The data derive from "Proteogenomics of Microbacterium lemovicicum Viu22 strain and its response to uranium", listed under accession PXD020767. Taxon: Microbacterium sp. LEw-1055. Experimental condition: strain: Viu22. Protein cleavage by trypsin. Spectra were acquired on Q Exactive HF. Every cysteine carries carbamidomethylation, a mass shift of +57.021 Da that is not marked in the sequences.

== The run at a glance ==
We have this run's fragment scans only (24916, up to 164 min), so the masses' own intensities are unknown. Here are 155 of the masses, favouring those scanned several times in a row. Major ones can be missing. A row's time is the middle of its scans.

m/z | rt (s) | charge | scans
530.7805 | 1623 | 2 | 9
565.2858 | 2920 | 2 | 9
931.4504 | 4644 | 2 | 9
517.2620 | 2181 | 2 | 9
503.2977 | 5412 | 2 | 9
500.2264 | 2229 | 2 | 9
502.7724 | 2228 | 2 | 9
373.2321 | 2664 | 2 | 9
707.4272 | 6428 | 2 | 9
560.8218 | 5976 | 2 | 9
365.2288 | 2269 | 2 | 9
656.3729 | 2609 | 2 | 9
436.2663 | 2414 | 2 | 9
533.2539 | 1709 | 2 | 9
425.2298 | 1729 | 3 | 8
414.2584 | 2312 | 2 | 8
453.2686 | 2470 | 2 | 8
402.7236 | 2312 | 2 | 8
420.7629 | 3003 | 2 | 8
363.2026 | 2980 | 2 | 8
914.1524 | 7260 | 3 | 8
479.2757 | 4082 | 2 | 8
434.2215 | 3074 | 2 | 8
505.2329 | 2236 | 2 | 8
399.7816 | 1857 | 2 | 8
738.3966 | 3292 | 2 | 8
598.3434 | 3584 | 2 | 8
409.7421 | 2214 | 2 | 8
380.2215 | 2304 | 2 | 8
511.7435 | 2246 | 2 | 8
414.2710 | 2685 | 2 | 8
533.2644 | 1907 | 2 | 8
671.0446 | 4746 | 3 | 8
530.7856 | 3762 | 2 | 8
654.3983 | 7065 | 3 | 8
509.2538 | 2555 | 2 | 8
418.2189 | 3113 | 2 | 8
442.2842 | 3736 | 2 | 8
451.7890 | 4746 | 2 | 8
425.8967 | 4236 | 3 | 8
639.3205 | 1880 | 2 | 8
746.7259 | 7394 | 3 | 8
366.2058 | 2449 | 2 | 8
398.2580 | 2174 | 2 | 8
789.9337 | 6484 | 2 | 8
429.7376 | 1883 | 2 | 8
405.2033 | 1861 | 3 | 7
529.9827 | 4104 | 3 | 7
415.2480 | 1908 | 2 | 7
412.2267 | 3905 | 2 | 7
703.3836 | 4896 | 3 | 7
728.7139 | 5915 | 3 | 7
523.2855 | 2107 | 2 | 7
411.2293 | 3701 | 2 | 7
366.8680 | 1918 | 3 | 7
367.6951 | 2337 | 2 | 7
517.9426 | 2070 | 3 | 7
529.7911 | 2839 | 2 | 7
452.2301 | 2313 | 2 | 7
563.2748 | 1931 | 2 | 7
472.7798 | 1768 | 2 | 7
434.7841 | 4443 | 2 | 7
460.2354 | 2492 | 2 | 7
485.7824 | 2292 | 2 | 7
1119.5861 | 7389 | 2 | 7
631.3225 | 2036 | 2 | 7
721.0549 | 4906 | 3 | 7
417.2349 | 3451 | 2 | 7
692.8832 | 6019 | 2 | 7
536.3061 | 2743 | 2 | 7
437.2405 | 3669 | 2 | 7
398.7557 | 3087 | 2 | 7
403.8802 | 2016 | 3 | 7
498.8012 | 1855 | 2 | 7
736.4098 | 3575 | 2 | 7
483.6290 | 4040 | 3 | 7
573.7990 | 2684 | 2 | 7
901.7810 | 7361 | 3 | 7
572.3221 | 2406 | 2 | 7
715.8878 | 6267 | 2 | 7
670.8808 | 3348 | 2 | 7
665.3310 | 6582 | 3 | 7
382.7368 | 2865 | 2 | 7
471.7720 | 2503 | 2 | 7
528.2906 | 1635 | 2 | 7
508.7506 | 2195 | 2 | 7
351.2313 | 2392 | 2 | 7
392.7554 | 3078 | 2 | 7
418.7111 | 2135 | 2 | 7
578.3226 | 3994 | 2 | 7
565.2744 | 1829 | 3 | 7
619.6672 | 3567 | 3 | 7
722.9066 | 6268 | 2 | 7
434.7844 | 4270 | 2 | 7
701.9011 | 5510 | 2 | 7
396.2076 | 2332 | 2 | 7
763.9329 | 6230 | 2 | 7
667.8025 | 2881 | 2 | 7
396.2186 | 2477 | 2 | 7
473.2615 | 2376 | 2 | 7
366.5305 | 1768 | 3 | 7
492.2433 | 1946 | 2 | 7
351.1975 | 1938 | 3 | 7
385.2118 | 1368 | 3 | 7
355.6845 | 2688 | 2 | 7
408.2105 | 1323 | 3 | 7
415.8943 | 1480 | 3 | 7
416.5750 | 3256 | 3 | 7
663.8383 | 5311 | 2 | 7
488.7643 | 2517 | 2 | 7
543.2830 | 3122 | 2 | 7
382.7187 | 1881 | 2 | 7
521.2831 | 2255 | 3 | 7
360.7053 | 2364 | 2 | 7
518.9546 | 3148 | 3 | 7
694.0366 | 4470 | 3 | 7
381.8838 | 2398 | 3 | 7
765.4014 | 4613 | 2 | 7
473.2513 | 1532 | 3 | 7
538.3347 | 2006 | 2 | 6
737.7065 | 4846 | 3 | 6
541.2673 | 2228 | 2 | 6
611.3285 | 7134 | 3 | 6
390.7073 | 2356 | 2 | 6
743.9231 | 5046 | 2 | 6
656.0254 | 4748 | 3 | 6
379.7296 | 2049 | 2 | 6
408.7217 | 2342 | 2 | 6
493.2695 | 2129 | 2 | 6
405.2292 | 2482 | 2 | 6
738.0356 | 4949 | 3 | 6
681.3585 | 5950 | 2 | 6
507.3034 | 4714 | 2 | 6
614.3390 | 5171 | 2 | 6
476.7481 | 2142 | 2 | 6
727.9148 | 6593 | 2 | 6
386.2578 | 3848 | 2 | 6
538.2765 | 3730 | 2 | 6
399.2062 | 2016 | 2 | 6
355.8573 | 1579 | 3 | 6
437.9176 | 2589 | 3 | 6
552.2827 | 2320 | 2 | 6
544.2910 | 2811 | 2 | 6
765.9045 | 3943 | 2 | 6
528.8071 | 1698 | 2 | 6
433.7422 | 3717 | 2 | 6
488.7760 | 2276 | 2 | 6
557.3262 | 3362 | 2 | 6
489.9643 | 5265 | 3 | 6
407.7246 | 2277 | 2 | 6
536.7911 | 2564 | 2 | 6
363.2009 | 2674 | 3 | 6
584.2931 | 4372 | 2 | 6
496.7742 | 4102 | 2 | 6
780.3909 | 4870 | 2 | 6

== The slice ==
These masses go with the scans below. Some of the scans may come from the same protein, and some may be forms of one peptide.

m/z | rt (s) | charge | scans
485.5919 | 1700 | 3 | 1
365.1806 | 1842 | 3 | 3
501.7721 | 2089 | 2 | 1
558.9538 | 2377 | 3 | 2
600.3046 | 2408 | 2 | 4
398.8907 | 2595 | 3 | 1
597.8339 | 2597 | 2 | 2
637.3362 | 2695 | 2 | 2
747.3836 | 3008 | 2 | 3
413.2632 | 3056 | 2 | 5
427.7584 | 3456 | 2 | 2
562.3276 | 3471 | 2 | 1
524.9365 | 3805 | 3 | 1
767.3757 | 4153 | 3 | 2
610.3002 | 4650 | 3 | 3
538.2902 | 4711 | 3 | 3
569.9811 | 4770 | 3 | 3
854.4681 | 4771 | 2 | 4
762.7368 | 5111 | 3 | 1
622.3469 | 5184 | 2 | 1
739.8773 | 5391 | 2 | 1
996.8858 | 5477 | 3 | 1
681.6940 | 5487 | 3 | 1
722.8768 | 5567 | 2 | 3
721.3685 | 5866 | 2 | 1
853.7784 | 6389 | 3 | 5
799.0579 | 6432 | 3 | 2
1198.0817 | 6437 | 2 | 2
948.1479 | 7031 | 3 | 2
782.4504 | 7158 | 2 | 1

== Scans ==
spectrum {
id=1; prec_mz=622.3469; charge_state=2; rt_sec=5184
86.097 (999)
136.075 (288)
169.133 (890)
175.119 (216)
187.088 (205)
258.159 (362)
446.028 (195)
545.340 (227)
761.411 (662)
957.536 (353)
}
Match: WVPVTDSLGLR via the M+1 peak - probable
Fragment ions: 86.097 (immonium L/I) | 175.119 (y1) | 258.159 (a2) | 545.340 (y5) | 761.411 (y7) | 957.536 (y9)

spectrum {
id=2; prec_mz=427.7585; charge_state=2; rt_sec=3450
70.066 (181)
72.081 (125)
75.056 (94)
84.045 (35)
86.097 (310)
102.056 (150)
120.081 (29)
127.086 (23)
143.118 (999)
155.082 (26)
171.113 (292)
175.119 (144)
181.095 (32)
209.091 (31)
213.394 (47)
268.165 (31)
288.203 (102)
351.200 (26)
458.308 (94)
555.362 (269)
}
Match: GIEPGLLR - secure
Fragment ions: 70.066 (immonium P) | 84.045 (immonium E-H2O) | 86.097 (immonium L/I) | 102.056 (immonium E) | 127.086 (PG-CO internal) | 143.118 (a2) | 155.082 (PG internal) | 171.113 (b2) | 175.119 (y1) | 268.165 (PGL internal) | 288.203 (y2) | 458.308 (y4) | 555.362 (y5)

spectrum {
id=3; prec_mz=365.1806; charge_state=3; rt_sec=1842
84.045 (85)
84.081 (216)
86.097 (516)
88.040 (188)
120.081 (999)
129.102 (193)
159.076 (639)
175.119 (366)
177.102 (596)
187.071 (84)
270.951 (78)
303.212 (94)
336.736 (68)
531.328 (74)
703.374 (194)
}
Match: DAGFGDEVKR - secure
Protein: a variant or close relative of Glutamyl-tRNA(Gln) amidotransferase subunit A (gatA, A0A4Y3QPV1, Microbacterium testaceum)
Fragment ions: 84.045 (immonium E-H2O) | 84.081 (immonium K-NH3) | 88.040 (a1) | 120.081 (immonium F) | 159.076 (a2) | 175.119 (y1) | 187.071 (b2) | 303.212 (y2) | 531.328 (y4) | 703.374 (y6)

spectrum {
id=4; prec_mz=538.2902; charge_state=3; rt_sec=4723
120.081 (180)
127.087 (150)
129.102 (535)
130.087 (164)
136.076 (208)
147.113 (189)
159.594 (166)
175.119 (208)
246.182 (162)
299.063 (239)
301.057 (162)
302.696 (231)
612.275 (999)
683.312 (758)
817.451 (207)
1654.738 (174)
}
Match: AGRPDDAIDTLIEVK - probable
Fragment ions: 129.102 (y1-H2O) | 130.087 (y1-NH3) | 147.113 (y1) | 246.182 (y2) | 612.275 (b6) | 683.312 (b7)

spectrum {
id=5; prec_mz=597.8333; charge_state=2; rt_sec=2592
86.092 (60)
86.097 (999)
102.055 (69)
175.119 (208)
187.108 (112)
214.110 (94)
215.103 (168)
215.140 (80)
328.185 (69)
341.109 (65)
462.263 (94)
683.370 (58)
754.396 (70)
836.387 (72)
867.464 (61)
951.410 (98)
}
Match: DVLLAQHVGSR - secure
Fragment ions: 86.097 (immonium L/I) | 175.119 (y1) | 187.108 (a2) | 215.103 (b2) | 328.185 (b3) | 754.396 (y7)

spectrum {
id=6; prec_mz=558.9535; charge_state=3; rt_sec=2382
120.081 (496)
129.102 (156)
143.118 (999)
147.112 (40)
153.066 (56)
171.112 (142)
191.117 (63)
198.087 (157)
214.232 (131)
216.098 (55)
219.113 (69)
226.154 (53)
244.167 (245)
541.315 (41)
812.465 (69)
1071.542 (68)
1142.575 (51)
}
Match: GIGSAFAGSDGPSQAKPK - probable
Fragment ions: 120.081 (immonium F) | 129.102 (y1-H2O) | 143.118 (a2) | 147.112 (y1) | 171.112 (b2) | 191.117 (AF-CO internal) | 198.087 (SQ-H2O internal) | 216.098 (SQ internal) | 219.113 (AF internal) | 226.154 (y2-H2O) | 244.167 (y2) | 812.465 (y8) | 1071.542 (y11) | 1142.575 (y12)

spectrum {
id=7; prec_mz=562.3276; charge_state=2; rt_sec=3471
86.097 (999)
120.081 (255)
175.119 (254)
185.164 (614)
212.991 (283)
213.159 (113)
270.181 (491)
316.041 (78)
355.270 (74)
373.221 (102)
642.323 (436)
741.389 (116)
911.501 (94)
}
Match: IVGIVPGDTPR - secure
Protein: a variant or close relative of Heme ABC transporter ATP-binding protein (RSA3_01105, A0A147FCB7, Microbacterium testaceum)
Fragment ions: 86.097 (immonium L/I) | 175.119 (y1) | 185.164 (a2) | 213.159 (b2) | 270.181 (b3) | 373.221 (y3) | 642.323 (y6) | 741.389 (y7) | 911.501 (y9)

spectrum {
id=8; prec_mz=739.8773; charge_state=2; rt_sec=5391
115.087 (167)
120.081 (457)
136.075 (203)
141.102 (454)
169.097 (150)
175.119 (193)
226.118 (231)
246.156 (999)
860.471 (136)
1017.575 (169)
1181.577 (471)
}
Match: APQGTYISWLDAR via the M+1 peak - probable
Fragment ions: 136.075 (immonium Y) | 141.102 (a2) | 169.097 (b2) | 175.119 (y1) | 226.118 (PQ internal) | 246.156 (y2) | 860.471 (y7)

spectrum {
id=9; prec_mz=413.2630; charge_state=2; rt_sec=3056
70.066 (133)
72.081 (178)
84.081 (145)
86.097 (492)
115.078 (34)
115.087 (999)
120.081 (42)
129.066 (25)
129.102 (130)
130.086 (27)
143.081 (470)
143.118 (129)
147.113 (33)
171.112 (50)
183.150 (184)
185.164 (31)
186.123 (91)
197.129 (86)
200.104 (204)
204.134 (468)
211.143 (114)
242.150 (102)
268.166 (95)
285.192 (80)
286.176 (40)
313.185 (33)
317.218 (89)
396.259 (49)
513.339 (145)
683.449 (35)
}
Match: AAGLVPLGK - secure
Protein: Glutamyl-tRNA(Gln) amidotransferase subunit A (gatA, A0A4Y3QPV1, Microbacterium testaceum)
Fragment ions: 70.066 (immonium P) | 72.081 (immonium V) | 84.081 (immonium K-NH3) | 86.097 (immonium L/I) | 115.087 (a2) | 129.066 (AG internal) | 129.102 (y1-H2O) | 130.086 (y1-NH3) | 143.081 (b2) | 143.118 (GL-CO internal) | 147.113 (y1) | 171.112 (GL internal) | 183.150 (PL-CO internal) | 186.123 (y2-H2O) | 197.129 (VP internal) | 200.104 (b3) | 204.134 (y2) | 211.143 (PL internal) | 242.150 (AGL internal) | 268.166 (PLG internal) | 285.192 (a4) | 313.185 (b4) | 317.218 (y3) | 396.259 (y4-H2O) | 513.339 (y5) | 683.449 (y7)

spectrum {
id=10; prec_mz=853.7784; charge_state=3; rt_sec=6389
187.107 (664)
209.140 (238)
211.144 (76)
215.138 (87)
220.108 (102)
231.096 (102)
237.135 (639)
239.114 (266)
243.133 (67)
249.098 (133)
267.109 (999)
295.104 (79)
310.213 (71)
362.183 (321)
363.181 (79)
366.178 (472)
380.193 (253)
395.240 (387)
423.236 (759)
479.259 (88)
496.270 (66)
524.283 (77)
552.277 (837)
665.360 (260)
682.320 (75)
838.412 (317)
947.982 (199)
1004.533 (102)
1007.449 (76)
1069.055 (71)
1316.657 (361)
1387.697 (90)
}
Match: SVVHELFTEIAPLVADREGGYTR - probable
Fragment ions: 187.107 (b2) | 209.140 (VH-CO internal) | 211.144 (PL internal) | 215.138 (EL-CO internal) | 231.096 (TE internal) | 237.135 (VH internal) | 239.114 (HE-CO internal) | 243.133 (EL internal) | 249.098 (HE-H2O internal) | 267.109 (HE internal) | 310.213 (PLV internal) | 362.183 (HEL-H2O internal) | 366.178 (VHE internal) | 380.193 (HEL internal) | 395.240 (a4) | 423.236 (b4) | 479.259 (VHEL internal) | 524.283 (a5) | 552.277 (b5) | 665.360 (b6) | 682.320 (y6) | 838.412 (y7) | 947.982 (y17++) | 1004.533 (y18++) | 1007.449 (y9-NH3) | 1069.055 (y19++) | 1316.657 (y12-NH3) | 1387.697 (y13-NH3)

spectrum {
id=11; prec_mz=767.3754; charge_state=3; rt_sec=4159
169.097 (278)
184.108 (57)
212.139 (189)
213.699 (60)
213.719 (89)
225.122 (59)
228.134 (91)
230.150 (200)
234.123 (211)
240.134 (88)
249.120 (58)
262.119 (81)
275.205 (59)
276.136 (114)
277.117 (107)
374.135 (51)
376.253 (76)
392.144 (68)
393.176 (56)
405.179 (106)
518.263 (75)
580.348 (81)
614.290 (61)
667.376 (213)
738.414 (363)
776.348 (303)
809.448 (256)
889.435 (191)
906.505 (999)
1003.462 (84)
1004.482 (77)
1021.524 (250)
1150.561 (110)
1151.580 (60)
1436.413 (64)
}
Match: M(ox)KELEELNFEDPAASGFTKK - secure
Fragment ions: 169.097 (PA internal) | 212.139 (b2-CH4SO) | 228.134 (LN internal) | 230.150 (TK internal) | 234.123 (NF-CO internal) | 240.134 (PAA internal) | 262.119 (NF internal) | 275.205 (y2) | 276.136 (b2) | 277.117 (FE internal) | 374.135 (FED-H2O internal) | 376.253 (y3) | 392.144 (FED internal) | 393.176 (SGFT internal) | 405.179 (b3) | 518.263 (b4) | 580.348 (y5) | 667.376 (y6) | 738.414 (y7) | 776.348 (b6) | 809.448 (y8) | 889.435 (b7) | 906.505 (y9) | 1003.462 (b8) | 1004.482 (y18-NH3++) | 1021.524 (y10) | 1150.561 (b9)

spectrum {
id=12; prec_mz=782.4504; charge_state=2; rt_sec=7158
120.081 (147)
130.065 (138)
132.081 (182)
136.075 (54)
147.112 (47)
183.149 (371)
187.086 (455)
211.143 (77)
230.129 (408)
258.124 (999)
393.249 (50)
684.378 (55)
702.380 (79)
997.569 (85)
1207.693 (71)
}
Match: AWVPIYNTLIFVK - probable
Fragment ions: 120.081 (immonium F) | 136.075 (immonium Y) | 147.112 (y1) | 183.149 (PI-CO internal) | 211.143 (PI internal) | 230.129 (a2) | 258.124 (b2) | 393.249 (y3) | 702.380 (PIYNTL internal) | 997.569 (y8)

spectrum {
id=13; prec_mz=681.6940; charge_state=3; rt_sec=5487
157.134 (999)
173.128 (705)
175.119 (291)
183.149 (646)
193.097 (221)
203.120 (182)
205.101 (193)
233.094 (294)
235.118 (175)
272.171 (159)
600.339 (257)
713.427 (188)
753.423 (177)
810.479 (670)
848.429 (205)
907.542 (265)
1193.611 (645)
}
Match: no reliable match

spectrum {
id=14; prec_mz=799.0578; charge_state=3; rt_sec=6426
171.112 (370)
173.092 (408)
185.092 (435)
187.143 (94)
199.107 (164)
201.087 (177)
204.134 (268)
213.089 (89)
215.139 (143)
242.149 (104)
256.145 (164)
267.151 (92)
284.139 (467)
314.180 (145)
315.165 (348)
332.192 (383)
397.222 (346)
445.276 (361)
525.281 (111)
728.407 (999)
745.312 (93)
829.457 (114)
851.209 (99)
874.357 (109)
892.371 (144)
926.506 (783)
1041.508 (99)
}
Match: AEGTNGSQFFITTDPTPWLQGK - probable
Protein: Peptidyl-prolyl cis-trans isomerase (DC432_03995, A0A2T7WUV7, Microbacterium testaceum)
Fragment ions: 171.112 (PT-CO internal) | 173.092 (a2) | 185.092 (DP-CO internal) | 187.143 (IT-CO internal) | 199.107 (PT internal) | 201.087 (b2) | 204.134 (y2) | 213.089 (DP internal) | 215.139 (IT internal) | 242.149 (LQ internal) | 256.145 (PW-CO internal) | 284.139 (PW internal) | 314.180 (y3-H2O) | 315.165 (y3-NH3) | 332.192 (y3) | 397.222 (PWL internal) | 445.276 (y4) | 525.281 (PWLQ internal) | 728.407 (y6) | 745.312 (b8) | 829.457 (y7) | 892.371 (b9) | 926.506 (y8)

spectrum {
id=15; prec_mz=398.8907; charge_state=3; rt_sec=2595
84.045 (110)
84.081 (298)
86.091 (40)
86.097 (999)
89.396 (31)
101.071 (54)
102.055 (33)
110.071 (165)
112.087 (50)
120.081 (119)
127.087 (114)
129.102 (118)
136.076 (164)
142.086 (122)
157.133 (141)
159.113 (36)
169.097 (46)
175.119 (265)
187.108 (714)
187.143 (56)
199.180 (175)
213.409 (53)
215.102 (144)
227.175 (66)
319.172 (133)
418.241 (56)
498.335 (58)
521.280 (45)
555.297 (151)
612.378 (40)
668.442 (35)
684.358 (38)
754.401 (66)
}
The same neutral mass as scan 5, at another charge and at about the same time. The peaks in common include scan 5's b2, y1 and y7.
Match: DVLLAQHVGSR - secure
Fragment ions: 84.045 (immonium Q-NH3) | 86.097 (immonium L/I) | 101.071 (immonium Q) | 110.071 (immonium H) | 112.087 (immonium R-NH3) | 175.119 (y1) | 187.108 (a2) | 199.180 (LL-CO internal) | 215.102 (b2) | 227.175 (LL internal) | 319.172 (y3) | 418.241 (y4) | 555.297 (y5) | 754.401 (y7)

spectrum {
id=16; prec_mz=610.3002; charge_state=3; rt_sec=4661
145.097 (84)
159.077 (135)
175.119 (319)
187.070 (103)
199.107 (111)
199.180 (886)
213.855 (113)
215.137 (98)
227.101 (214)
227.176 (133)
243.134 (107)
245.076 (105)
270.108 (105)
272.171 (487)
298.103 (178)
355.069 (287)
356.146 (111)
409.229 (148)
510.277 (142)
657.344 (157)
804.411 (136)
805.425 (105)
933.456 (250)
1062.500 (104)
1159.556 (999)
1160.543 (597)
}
Match: ILEDAQPEEFFTHPR - secure
Fragment ions: 159.077 (DA-CO internal) | 175.119 (y1) | 187.070 (DA internal) | 199.107 (PE-CO internal) | 199.180 (a2) | 215.137 (LE-CO internal) | 227.101 (PE internal) | 227.176 (b2) | 243.134 (LE internal) | 245.076 (ED internal) | 272.171 (y2) | 356.146 (PEE internal) | 409.229 (y3) | 510.277 (y4) | 657.344 (y5) | 804.411 (y6) | 933.456 (y7) | 1062.500 (y8) | 1159.556 (y9)

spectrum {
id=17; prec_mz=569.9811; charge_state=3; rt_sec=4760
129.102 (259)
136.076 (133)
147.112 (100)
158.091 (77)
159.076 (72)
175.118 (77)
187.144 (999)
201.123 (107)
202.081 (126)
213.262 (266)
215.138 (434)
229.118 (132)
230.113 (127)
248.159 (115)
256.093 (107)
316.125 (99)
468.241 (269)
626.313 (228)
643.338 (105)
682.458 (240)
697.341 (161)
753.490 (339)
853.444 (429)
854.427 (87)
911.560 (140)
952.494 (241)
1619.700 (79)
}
Match: TLISNNIVGVTQGYTK - secure
Fragment ions: 129.102 (y1-H2O) | 136.076 (immonium Y) | 147.112 (y1) | 187.144 (a2) | 201.123 (IS internal) | 202.081 (SN internal) | 215.138 (b2) | 230.113 (TQ internal) | 248.159 (y2) | 316.125 (SNN internal) | 468.241 (y4) | 626.313 (b6-NH3) | 643.338 (b6) | 697.341 (y6) | 853.444 (y8) | 952.494 (y9)

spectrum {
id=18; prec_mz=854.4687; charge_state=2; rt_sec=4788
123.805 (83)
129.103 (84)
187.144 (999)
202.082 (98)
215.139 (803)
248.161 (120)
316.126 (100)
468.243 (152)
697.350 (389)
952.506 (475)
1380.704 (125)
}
Same neutral mass as scan 17, at another charge and at about the same time. Recurring here: scan 17's b2, y2, y4, y6 and y9.
Match: TLISNNIVGVTQGYTK - probable
Fragment ions: 129.103 (y1-H2O) | 187.144 (a2) | 202.082 (SN internal) | 215.139 (b2) | 248.161 (y2) | 316.126 (SNN internal) | 468.243 (y4) | 697.350 (y6) | 952.506 (y9) | 1380.704 (y13)

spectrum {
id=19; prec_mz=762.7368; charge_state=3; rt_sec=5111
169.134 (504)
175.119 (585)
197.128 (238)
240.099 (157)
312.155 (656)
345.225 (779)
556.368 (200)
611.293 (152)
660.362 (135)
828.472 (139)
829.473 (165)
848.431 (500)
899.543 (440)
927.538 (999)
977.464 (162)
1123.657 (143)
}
Match: LAGYRPVAVPVDAEGMTVDGLR - uncertain / LGGYRAIPVPVDAEGMTVDGLR - uncertain
Fragment ions (top candidate): 169.134 (PV-CO internal) | 175.119 (y1) | 197.128 (PV internal) | 312.155 (PVD internal) | 345.225 (y3) | 660.362 (y6) | 828.472 (b8) | 848.431 (y8) | 899.543 (a9) | 927.538 (b9) | 977.464 (y9) | 1123.657 (b11)

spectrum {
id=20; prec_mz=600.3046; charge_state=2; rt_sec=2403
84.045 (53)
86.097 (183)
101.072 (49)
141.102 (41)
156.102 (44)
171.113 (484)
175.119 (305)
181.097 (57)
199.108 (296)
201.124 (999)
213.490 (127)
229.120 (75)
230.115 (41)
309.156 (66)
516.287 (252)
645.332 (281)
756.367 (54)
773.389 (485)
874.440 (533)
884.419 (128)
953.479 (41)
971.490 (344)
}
Match: DLPTQENNIR - secure
Fragment ions: 84.045 (immonium E-H2O) | 86.097 (immonium L/I) | 101.072 (immonium Q) | 171.113 (PT-CO internal) | 175.119 (y1) | 181.097 (PT-H2O internal) | 199.108 (PT internal) | 201.124 (a2) | 229.120 (b2) | 230.115 (TQ internal) | 516.287 (y4) | 645.332 (y5) | 756.367 (y6-NH3) | 773.389 (y6) | 874.440 (y7) | 953.479 (y8-H2O) | 971.490 (y8)

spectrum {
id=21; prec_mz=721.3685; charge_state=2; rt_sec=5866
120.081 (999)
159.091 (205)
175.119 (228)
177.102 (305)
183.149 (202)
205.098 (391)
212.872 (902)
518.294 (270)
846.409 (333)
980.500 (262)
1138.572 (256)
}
Match: GFVSASFLDTELR - probable
Fragment ions: 120.081 (immonium F) | 175.119 (y1) | 177.102 (a2) | 205.098 (b2) | 518.294 (y4) | 980.500 (y8) | 1138.572 (y10)

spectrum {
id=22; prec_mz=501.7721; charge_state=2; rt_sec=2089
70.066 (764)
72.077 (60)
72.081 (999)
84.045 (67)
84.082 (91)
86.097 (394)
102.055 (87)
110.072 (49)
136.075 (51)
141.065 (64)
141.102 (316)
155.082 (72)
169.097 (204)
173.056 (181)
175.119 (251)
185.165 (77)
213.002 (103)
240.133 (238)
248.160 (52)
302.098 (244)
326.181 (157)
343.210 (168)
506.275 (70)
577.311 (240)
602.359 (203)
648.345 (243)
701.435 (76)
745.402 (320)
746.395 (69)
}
Match: ASVPAAYPAR - secure
Fragment ions: 70.066 (immonium P) | 72.081 (immonium V) | 136.075 (immonium Y) | 141.065 (b2-H2O) | 141.102 (PA-CO internal) | 169.097 (PA internal) | 175.119 (y1) | 240.133 (b3-H2O) | 326.181 (y3-NH3) | 343.210 (y3) | 506.275 (y4) | 577.311 (y5) | 648.345 (y6) | 745.402 (y7)

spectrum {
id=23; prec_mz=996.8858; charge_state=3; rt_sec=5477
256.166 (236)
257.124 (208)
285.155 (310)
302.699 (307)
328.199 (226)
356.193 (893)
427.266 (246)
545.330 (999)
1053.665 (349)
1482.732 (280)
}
Match: VAQGVPVTVLYVGHGDDEVPIGKLPSTIK - uncertain
Fragment ions: 257.124 (AQG internal) | 285.155 (QGV internal) | 328.199 (a4) | 356.193 (b4) | 545.330 (y5) | 1053.665 (y10)

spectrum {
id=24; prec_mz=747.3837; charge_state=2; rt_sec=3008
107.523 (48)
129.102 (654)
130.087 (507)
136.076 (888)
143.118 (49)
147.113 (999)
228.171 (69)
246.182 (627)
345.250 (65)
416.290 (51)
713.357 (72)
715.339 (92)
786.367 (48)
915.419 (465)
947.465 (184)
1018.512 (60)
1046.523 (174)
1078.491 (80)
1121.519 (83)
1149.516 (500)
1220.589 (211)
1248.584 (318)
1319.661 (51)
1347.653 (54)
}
Match: SDIRQDAEYAVVK - secure
Fragment ions: 129.102 (y1-H2O) | 130.087 (y1-NH3) | 136.076 (immonium Y) | 147.113 (y1) | 228.171 (y2-H2O) | 246.182 (y2) | 345.250 (y3) | 416.290 (y4) | 715.339 (b6) | 786.367 (b7) | 915.419 (b8) | 1078.491 (b9) | 1121.519 (a10) | 1149.516 (b10) | 1220.589 (a11) | 1248.584 (b11) | 1319.661 (a12) | 1347.653 (b12)

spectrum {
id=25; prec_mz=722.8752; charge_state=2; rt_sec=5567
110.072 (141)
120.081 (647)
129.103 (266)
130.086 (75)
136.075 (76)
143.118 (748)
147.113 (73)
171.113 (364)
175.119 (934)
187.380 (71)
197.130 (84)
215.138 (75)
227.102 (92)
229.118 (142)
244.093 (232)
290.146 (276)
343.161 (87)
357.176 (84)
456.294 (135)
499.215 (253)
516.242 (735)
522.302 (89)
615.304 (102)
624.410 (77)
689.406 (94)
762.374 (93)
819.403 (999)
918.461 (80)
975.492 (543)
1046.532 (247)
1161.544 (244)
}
Match: GILDAGVGFVPEDR - probable
Fragment ions: 120.081 (immonium F) | 143.118 (a2) | 171.113 (b2) | 175.119 (y1) | 197.130 (VP internal) | 227.102 (PE internal) | 229.118 (LD internal) | 244.093 (DAG internal) | 290.146 (y2) | 343.161 (DAGV internal) | 357.176 (LDAG internal) | 499.215 (y4-NH3) | 516.242 (y4) | 615.304 (y5) | 762.374 (y6) | 819.403 (y7) | 918.461 (y8) | 975.492 (y9) | 1046.532 (y10) | 1161.544 (y11)

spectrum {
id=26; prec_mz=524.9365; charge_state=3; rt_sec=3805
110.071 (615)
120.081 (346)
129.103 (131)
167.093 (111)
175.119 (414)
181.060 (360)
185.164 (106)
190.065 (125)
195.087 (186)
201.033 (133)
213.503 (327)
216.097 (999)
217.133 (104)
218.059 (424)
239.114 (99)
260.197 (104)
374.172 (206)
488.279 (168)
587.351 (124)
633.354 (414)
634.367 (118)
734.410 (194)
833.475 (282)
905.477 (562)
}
Match: GCVLTHGNFVELAR - probable
Fragment ions: 110.071 (immonium H) | 120.081 (immonium F) | 167.093 (HG-CO internal) | 175.119 (y1) | 190.065 (a2) | 195.087 (HG internal) | 218.059 (b2) | 239.114 (TH internal) | 488.279 (y4) | 587.351 (y5) | 734.410 (y6) | 905.477 (y8)

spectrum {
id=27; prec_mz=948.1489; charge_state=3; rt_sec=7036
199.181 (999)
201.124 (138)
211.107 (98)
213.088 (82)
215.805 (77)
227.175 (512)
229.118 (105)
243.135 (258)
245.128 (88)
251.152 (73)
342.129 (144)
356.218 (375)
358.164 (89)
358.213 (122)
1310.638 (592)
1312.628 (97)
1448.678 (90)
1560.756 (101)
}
Match: LIEVEPDEPFILHPGEFALGSTFER - uncertain
Protein: dCTP deaminase, dUMP-forming (dcd, A0A4Y3QMX4, Microbacterium testaceum), if the peptide is right
Fragment ions: 199.181 (a2) | 201.124 (EV-CO internal) | 211.107 (EV-H2O internal) | 213.088 (PD internal) | 227.175 (b2) | 229.118 (EV internal) | 243.135 (IE internal) | 245.128 (PF internal) | 251.152 (LH internal) | 342.129 (EPD internal) | 356.218 (b3) | 358.213 (PFI internal) | 1310.638 (y12) | 1560.756 (y14)

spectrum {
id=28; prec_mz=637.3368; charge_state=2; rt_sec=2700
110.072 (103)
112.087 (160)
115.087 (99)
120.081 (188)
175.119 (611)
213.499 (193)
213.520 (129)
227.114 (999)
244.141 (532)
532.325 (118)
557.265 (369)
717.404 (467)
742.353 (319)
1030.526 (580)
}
Match: SRPTDANPLFR - probable
Fragment ions: 112.087 (immonium R-NH3) | 120.081 (immonium F) | 175.119 (y1) | 227.114 (b2-NH3) | 244.141 (b2) | 532.325 (y4) | 557.265 (b5) | 717.404 (y6) | 742.353 (b7) | 1030.526 (y9)

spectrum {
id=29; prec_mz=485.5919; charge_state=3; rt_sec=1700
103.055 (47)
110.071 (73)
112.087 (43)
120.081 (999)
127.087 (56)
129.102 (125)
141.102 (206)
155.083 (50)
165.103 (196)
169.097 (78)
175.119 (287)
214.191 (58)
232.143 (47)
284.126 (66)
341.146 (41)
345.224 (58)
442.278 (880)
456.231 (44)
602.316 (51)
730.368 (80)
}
Match: KTIDSGAGPADPAVR - probable
Fragment ions: 112.087 (immonium R-NH3) | 175.119 (y1) | 284.126 (PAD internal) | 341.146 (GPAD internal) | 345.224 (y3) | 442.278 (y4) | 602.316 (b6) | 730.368 (b8)

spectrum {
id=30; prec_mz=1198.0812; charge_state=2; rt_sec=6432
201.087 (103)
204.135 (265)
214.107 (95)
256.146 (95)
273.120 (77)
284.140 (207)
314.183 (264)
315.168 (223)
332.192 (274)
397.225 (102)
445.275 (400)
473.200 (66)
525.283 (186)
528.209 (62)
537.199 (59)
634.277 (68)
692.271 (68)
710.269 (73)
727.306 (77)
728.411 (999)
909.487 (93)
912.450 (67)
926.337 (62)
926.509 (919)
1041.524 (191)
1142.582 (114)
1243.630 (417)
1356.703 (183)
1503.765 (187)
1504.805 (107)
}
Same neutral mass as scan 14, at another charge and at about the same time. Shared peaks include that scan's b2, y2, y3, y4, y6 and y8.
Match: AEGTNGSQFFITTDPTPWLQGK - secure
Protein: Peptidyl-prolyl cis-trans isomerase (DC432_03995, A0A2T7WUV7, Microbacterium testaceum)
Fragment ions: 201.087 (b2) | 204.135 (y2) | 256.146 (PW-CO internal) | 273.120 (GTN internal) | 284.140 (PW internal) | 314.183 (y3-H2O) | 315.168 (y3-NH3) | 332.192 (y3) | 397.225 (PWL internal) | 445.275 (y4) | 473.200 (b5) | 525.283 (PWLQ internal) | 727.306 (b8-H2O) | 728.411 (y6) | 909.487 (y8-NH3) | 926.509 (y8) | 1041.524 (y9) | 1142.582 (y10) | 1243.630 (y11) | 1356.703 (y12) | 1503.765 (y13)

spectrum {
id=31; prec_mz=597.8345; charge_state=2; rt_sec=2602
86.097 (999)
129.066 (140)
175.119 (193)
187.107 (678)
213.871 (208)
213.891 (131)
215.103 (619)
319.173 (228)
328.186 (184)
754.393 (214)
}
Same precursor as scan 5 and at about the same time. The peaks in common include scan 5's b2, b3, y1 and y7.
Match: DVLLAQHVGSR - secure
Fragment ions: 86.097 (immonium L/I) | 175.119 (y1) | 187.107 (a2) | 215.103 (b2) | 319.173 (y3) | 328.186 (b3) | 754.393 (y7)

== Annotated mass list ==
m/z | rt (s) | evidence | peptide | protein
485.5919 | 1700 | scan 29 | KTIDSGAGPADPAVR | -
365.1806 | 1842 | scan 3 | DAGFGDEVKR | a variant or close relative of gatA
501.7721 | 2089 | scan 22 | ASVPAAYPAR | -
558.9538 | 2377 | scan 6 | GIGSAFAGSDGPSQAKPK | -
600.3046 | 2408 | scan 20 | DLPTQENNIR | -
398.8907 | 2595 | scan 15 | DVLLAQHVGSR | -
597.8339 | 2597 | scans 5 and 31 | DVLLAQHVGSR | -
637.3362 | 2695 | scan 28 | SRPTDANPLFR | -
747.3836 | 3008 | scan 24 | SDIRQDAEYAVVK | -
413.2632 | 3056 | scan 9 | AAGLVPLGK | gatA
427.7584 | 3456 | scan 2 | GIEPGLLR | -
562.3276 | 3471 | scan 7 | IVGIVPGDTPR | a variant or close relative of Heme ABC transporter ATP-binding protein (A0A147FCB7)
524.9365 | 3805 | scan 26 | GCVLTHGNFVELAR | -
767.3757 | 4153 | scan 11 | M(ox)KELEELNFEDPAASGFTKK | -
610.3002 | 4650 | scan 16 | ILEDAQPEEFFTHPR | -
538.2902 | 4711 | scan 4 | AGRPDDAIDTLIEVK | -
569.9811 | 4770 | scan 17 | TLISNNIVGVTQGYTK | -
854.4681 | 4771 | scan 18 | TLISNNIVGVTQGYTK | -
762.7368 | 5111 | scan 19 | LAGYRPVAVPVDAEGMTVDGLR (only a guess) | -
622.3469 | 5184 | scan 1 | WVPVTDSLGLR via the M+1 peak | -
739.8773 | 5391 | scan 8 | APQGTYISWLDAR via the M+1 peak | -
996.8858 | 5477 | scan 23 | VAQGVPVTVLYVGHGDDEVPIGKLPSTIK (uncertain) | -
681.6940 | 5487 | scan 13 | unknown | -
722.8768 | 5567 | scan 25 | GILDAGVGFVPEDR | -
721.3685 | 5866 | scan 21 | GFVSASFLDTELR | -
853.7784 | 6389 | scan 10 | SVVHELFTEIAPLVADREGGYTR | -
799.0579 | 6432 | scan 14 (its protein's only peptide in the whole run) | AEGTNGSQFFITTDPTPWLQGK | Peptidyl-prolyl cis-trans isomerase (A0A2T7WUV7) (rests on one peptide)
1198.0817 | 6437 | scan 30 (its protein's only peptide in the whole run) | AEGTNGSQFFITTDPTPWLQGK | Peptidyl-prolyl cis-trans isomerase (A0A2T7WUV7) (rests on one peptide)
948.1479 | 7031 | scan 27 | LIEVEPDEPFILHPGEFALGSTFER (uncertain) | dcd, if the peptide is right
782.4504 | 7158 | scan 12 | AWVPIYNTLIFVK | -

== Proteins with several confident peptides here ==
- Scans 3 and 9: 2 peptides of Glutamyl-tRNA(Gln) amidotransferase subunit A (gatA, A0A4Y3QPV1, Microbacterium testaceum) or of its close relatives.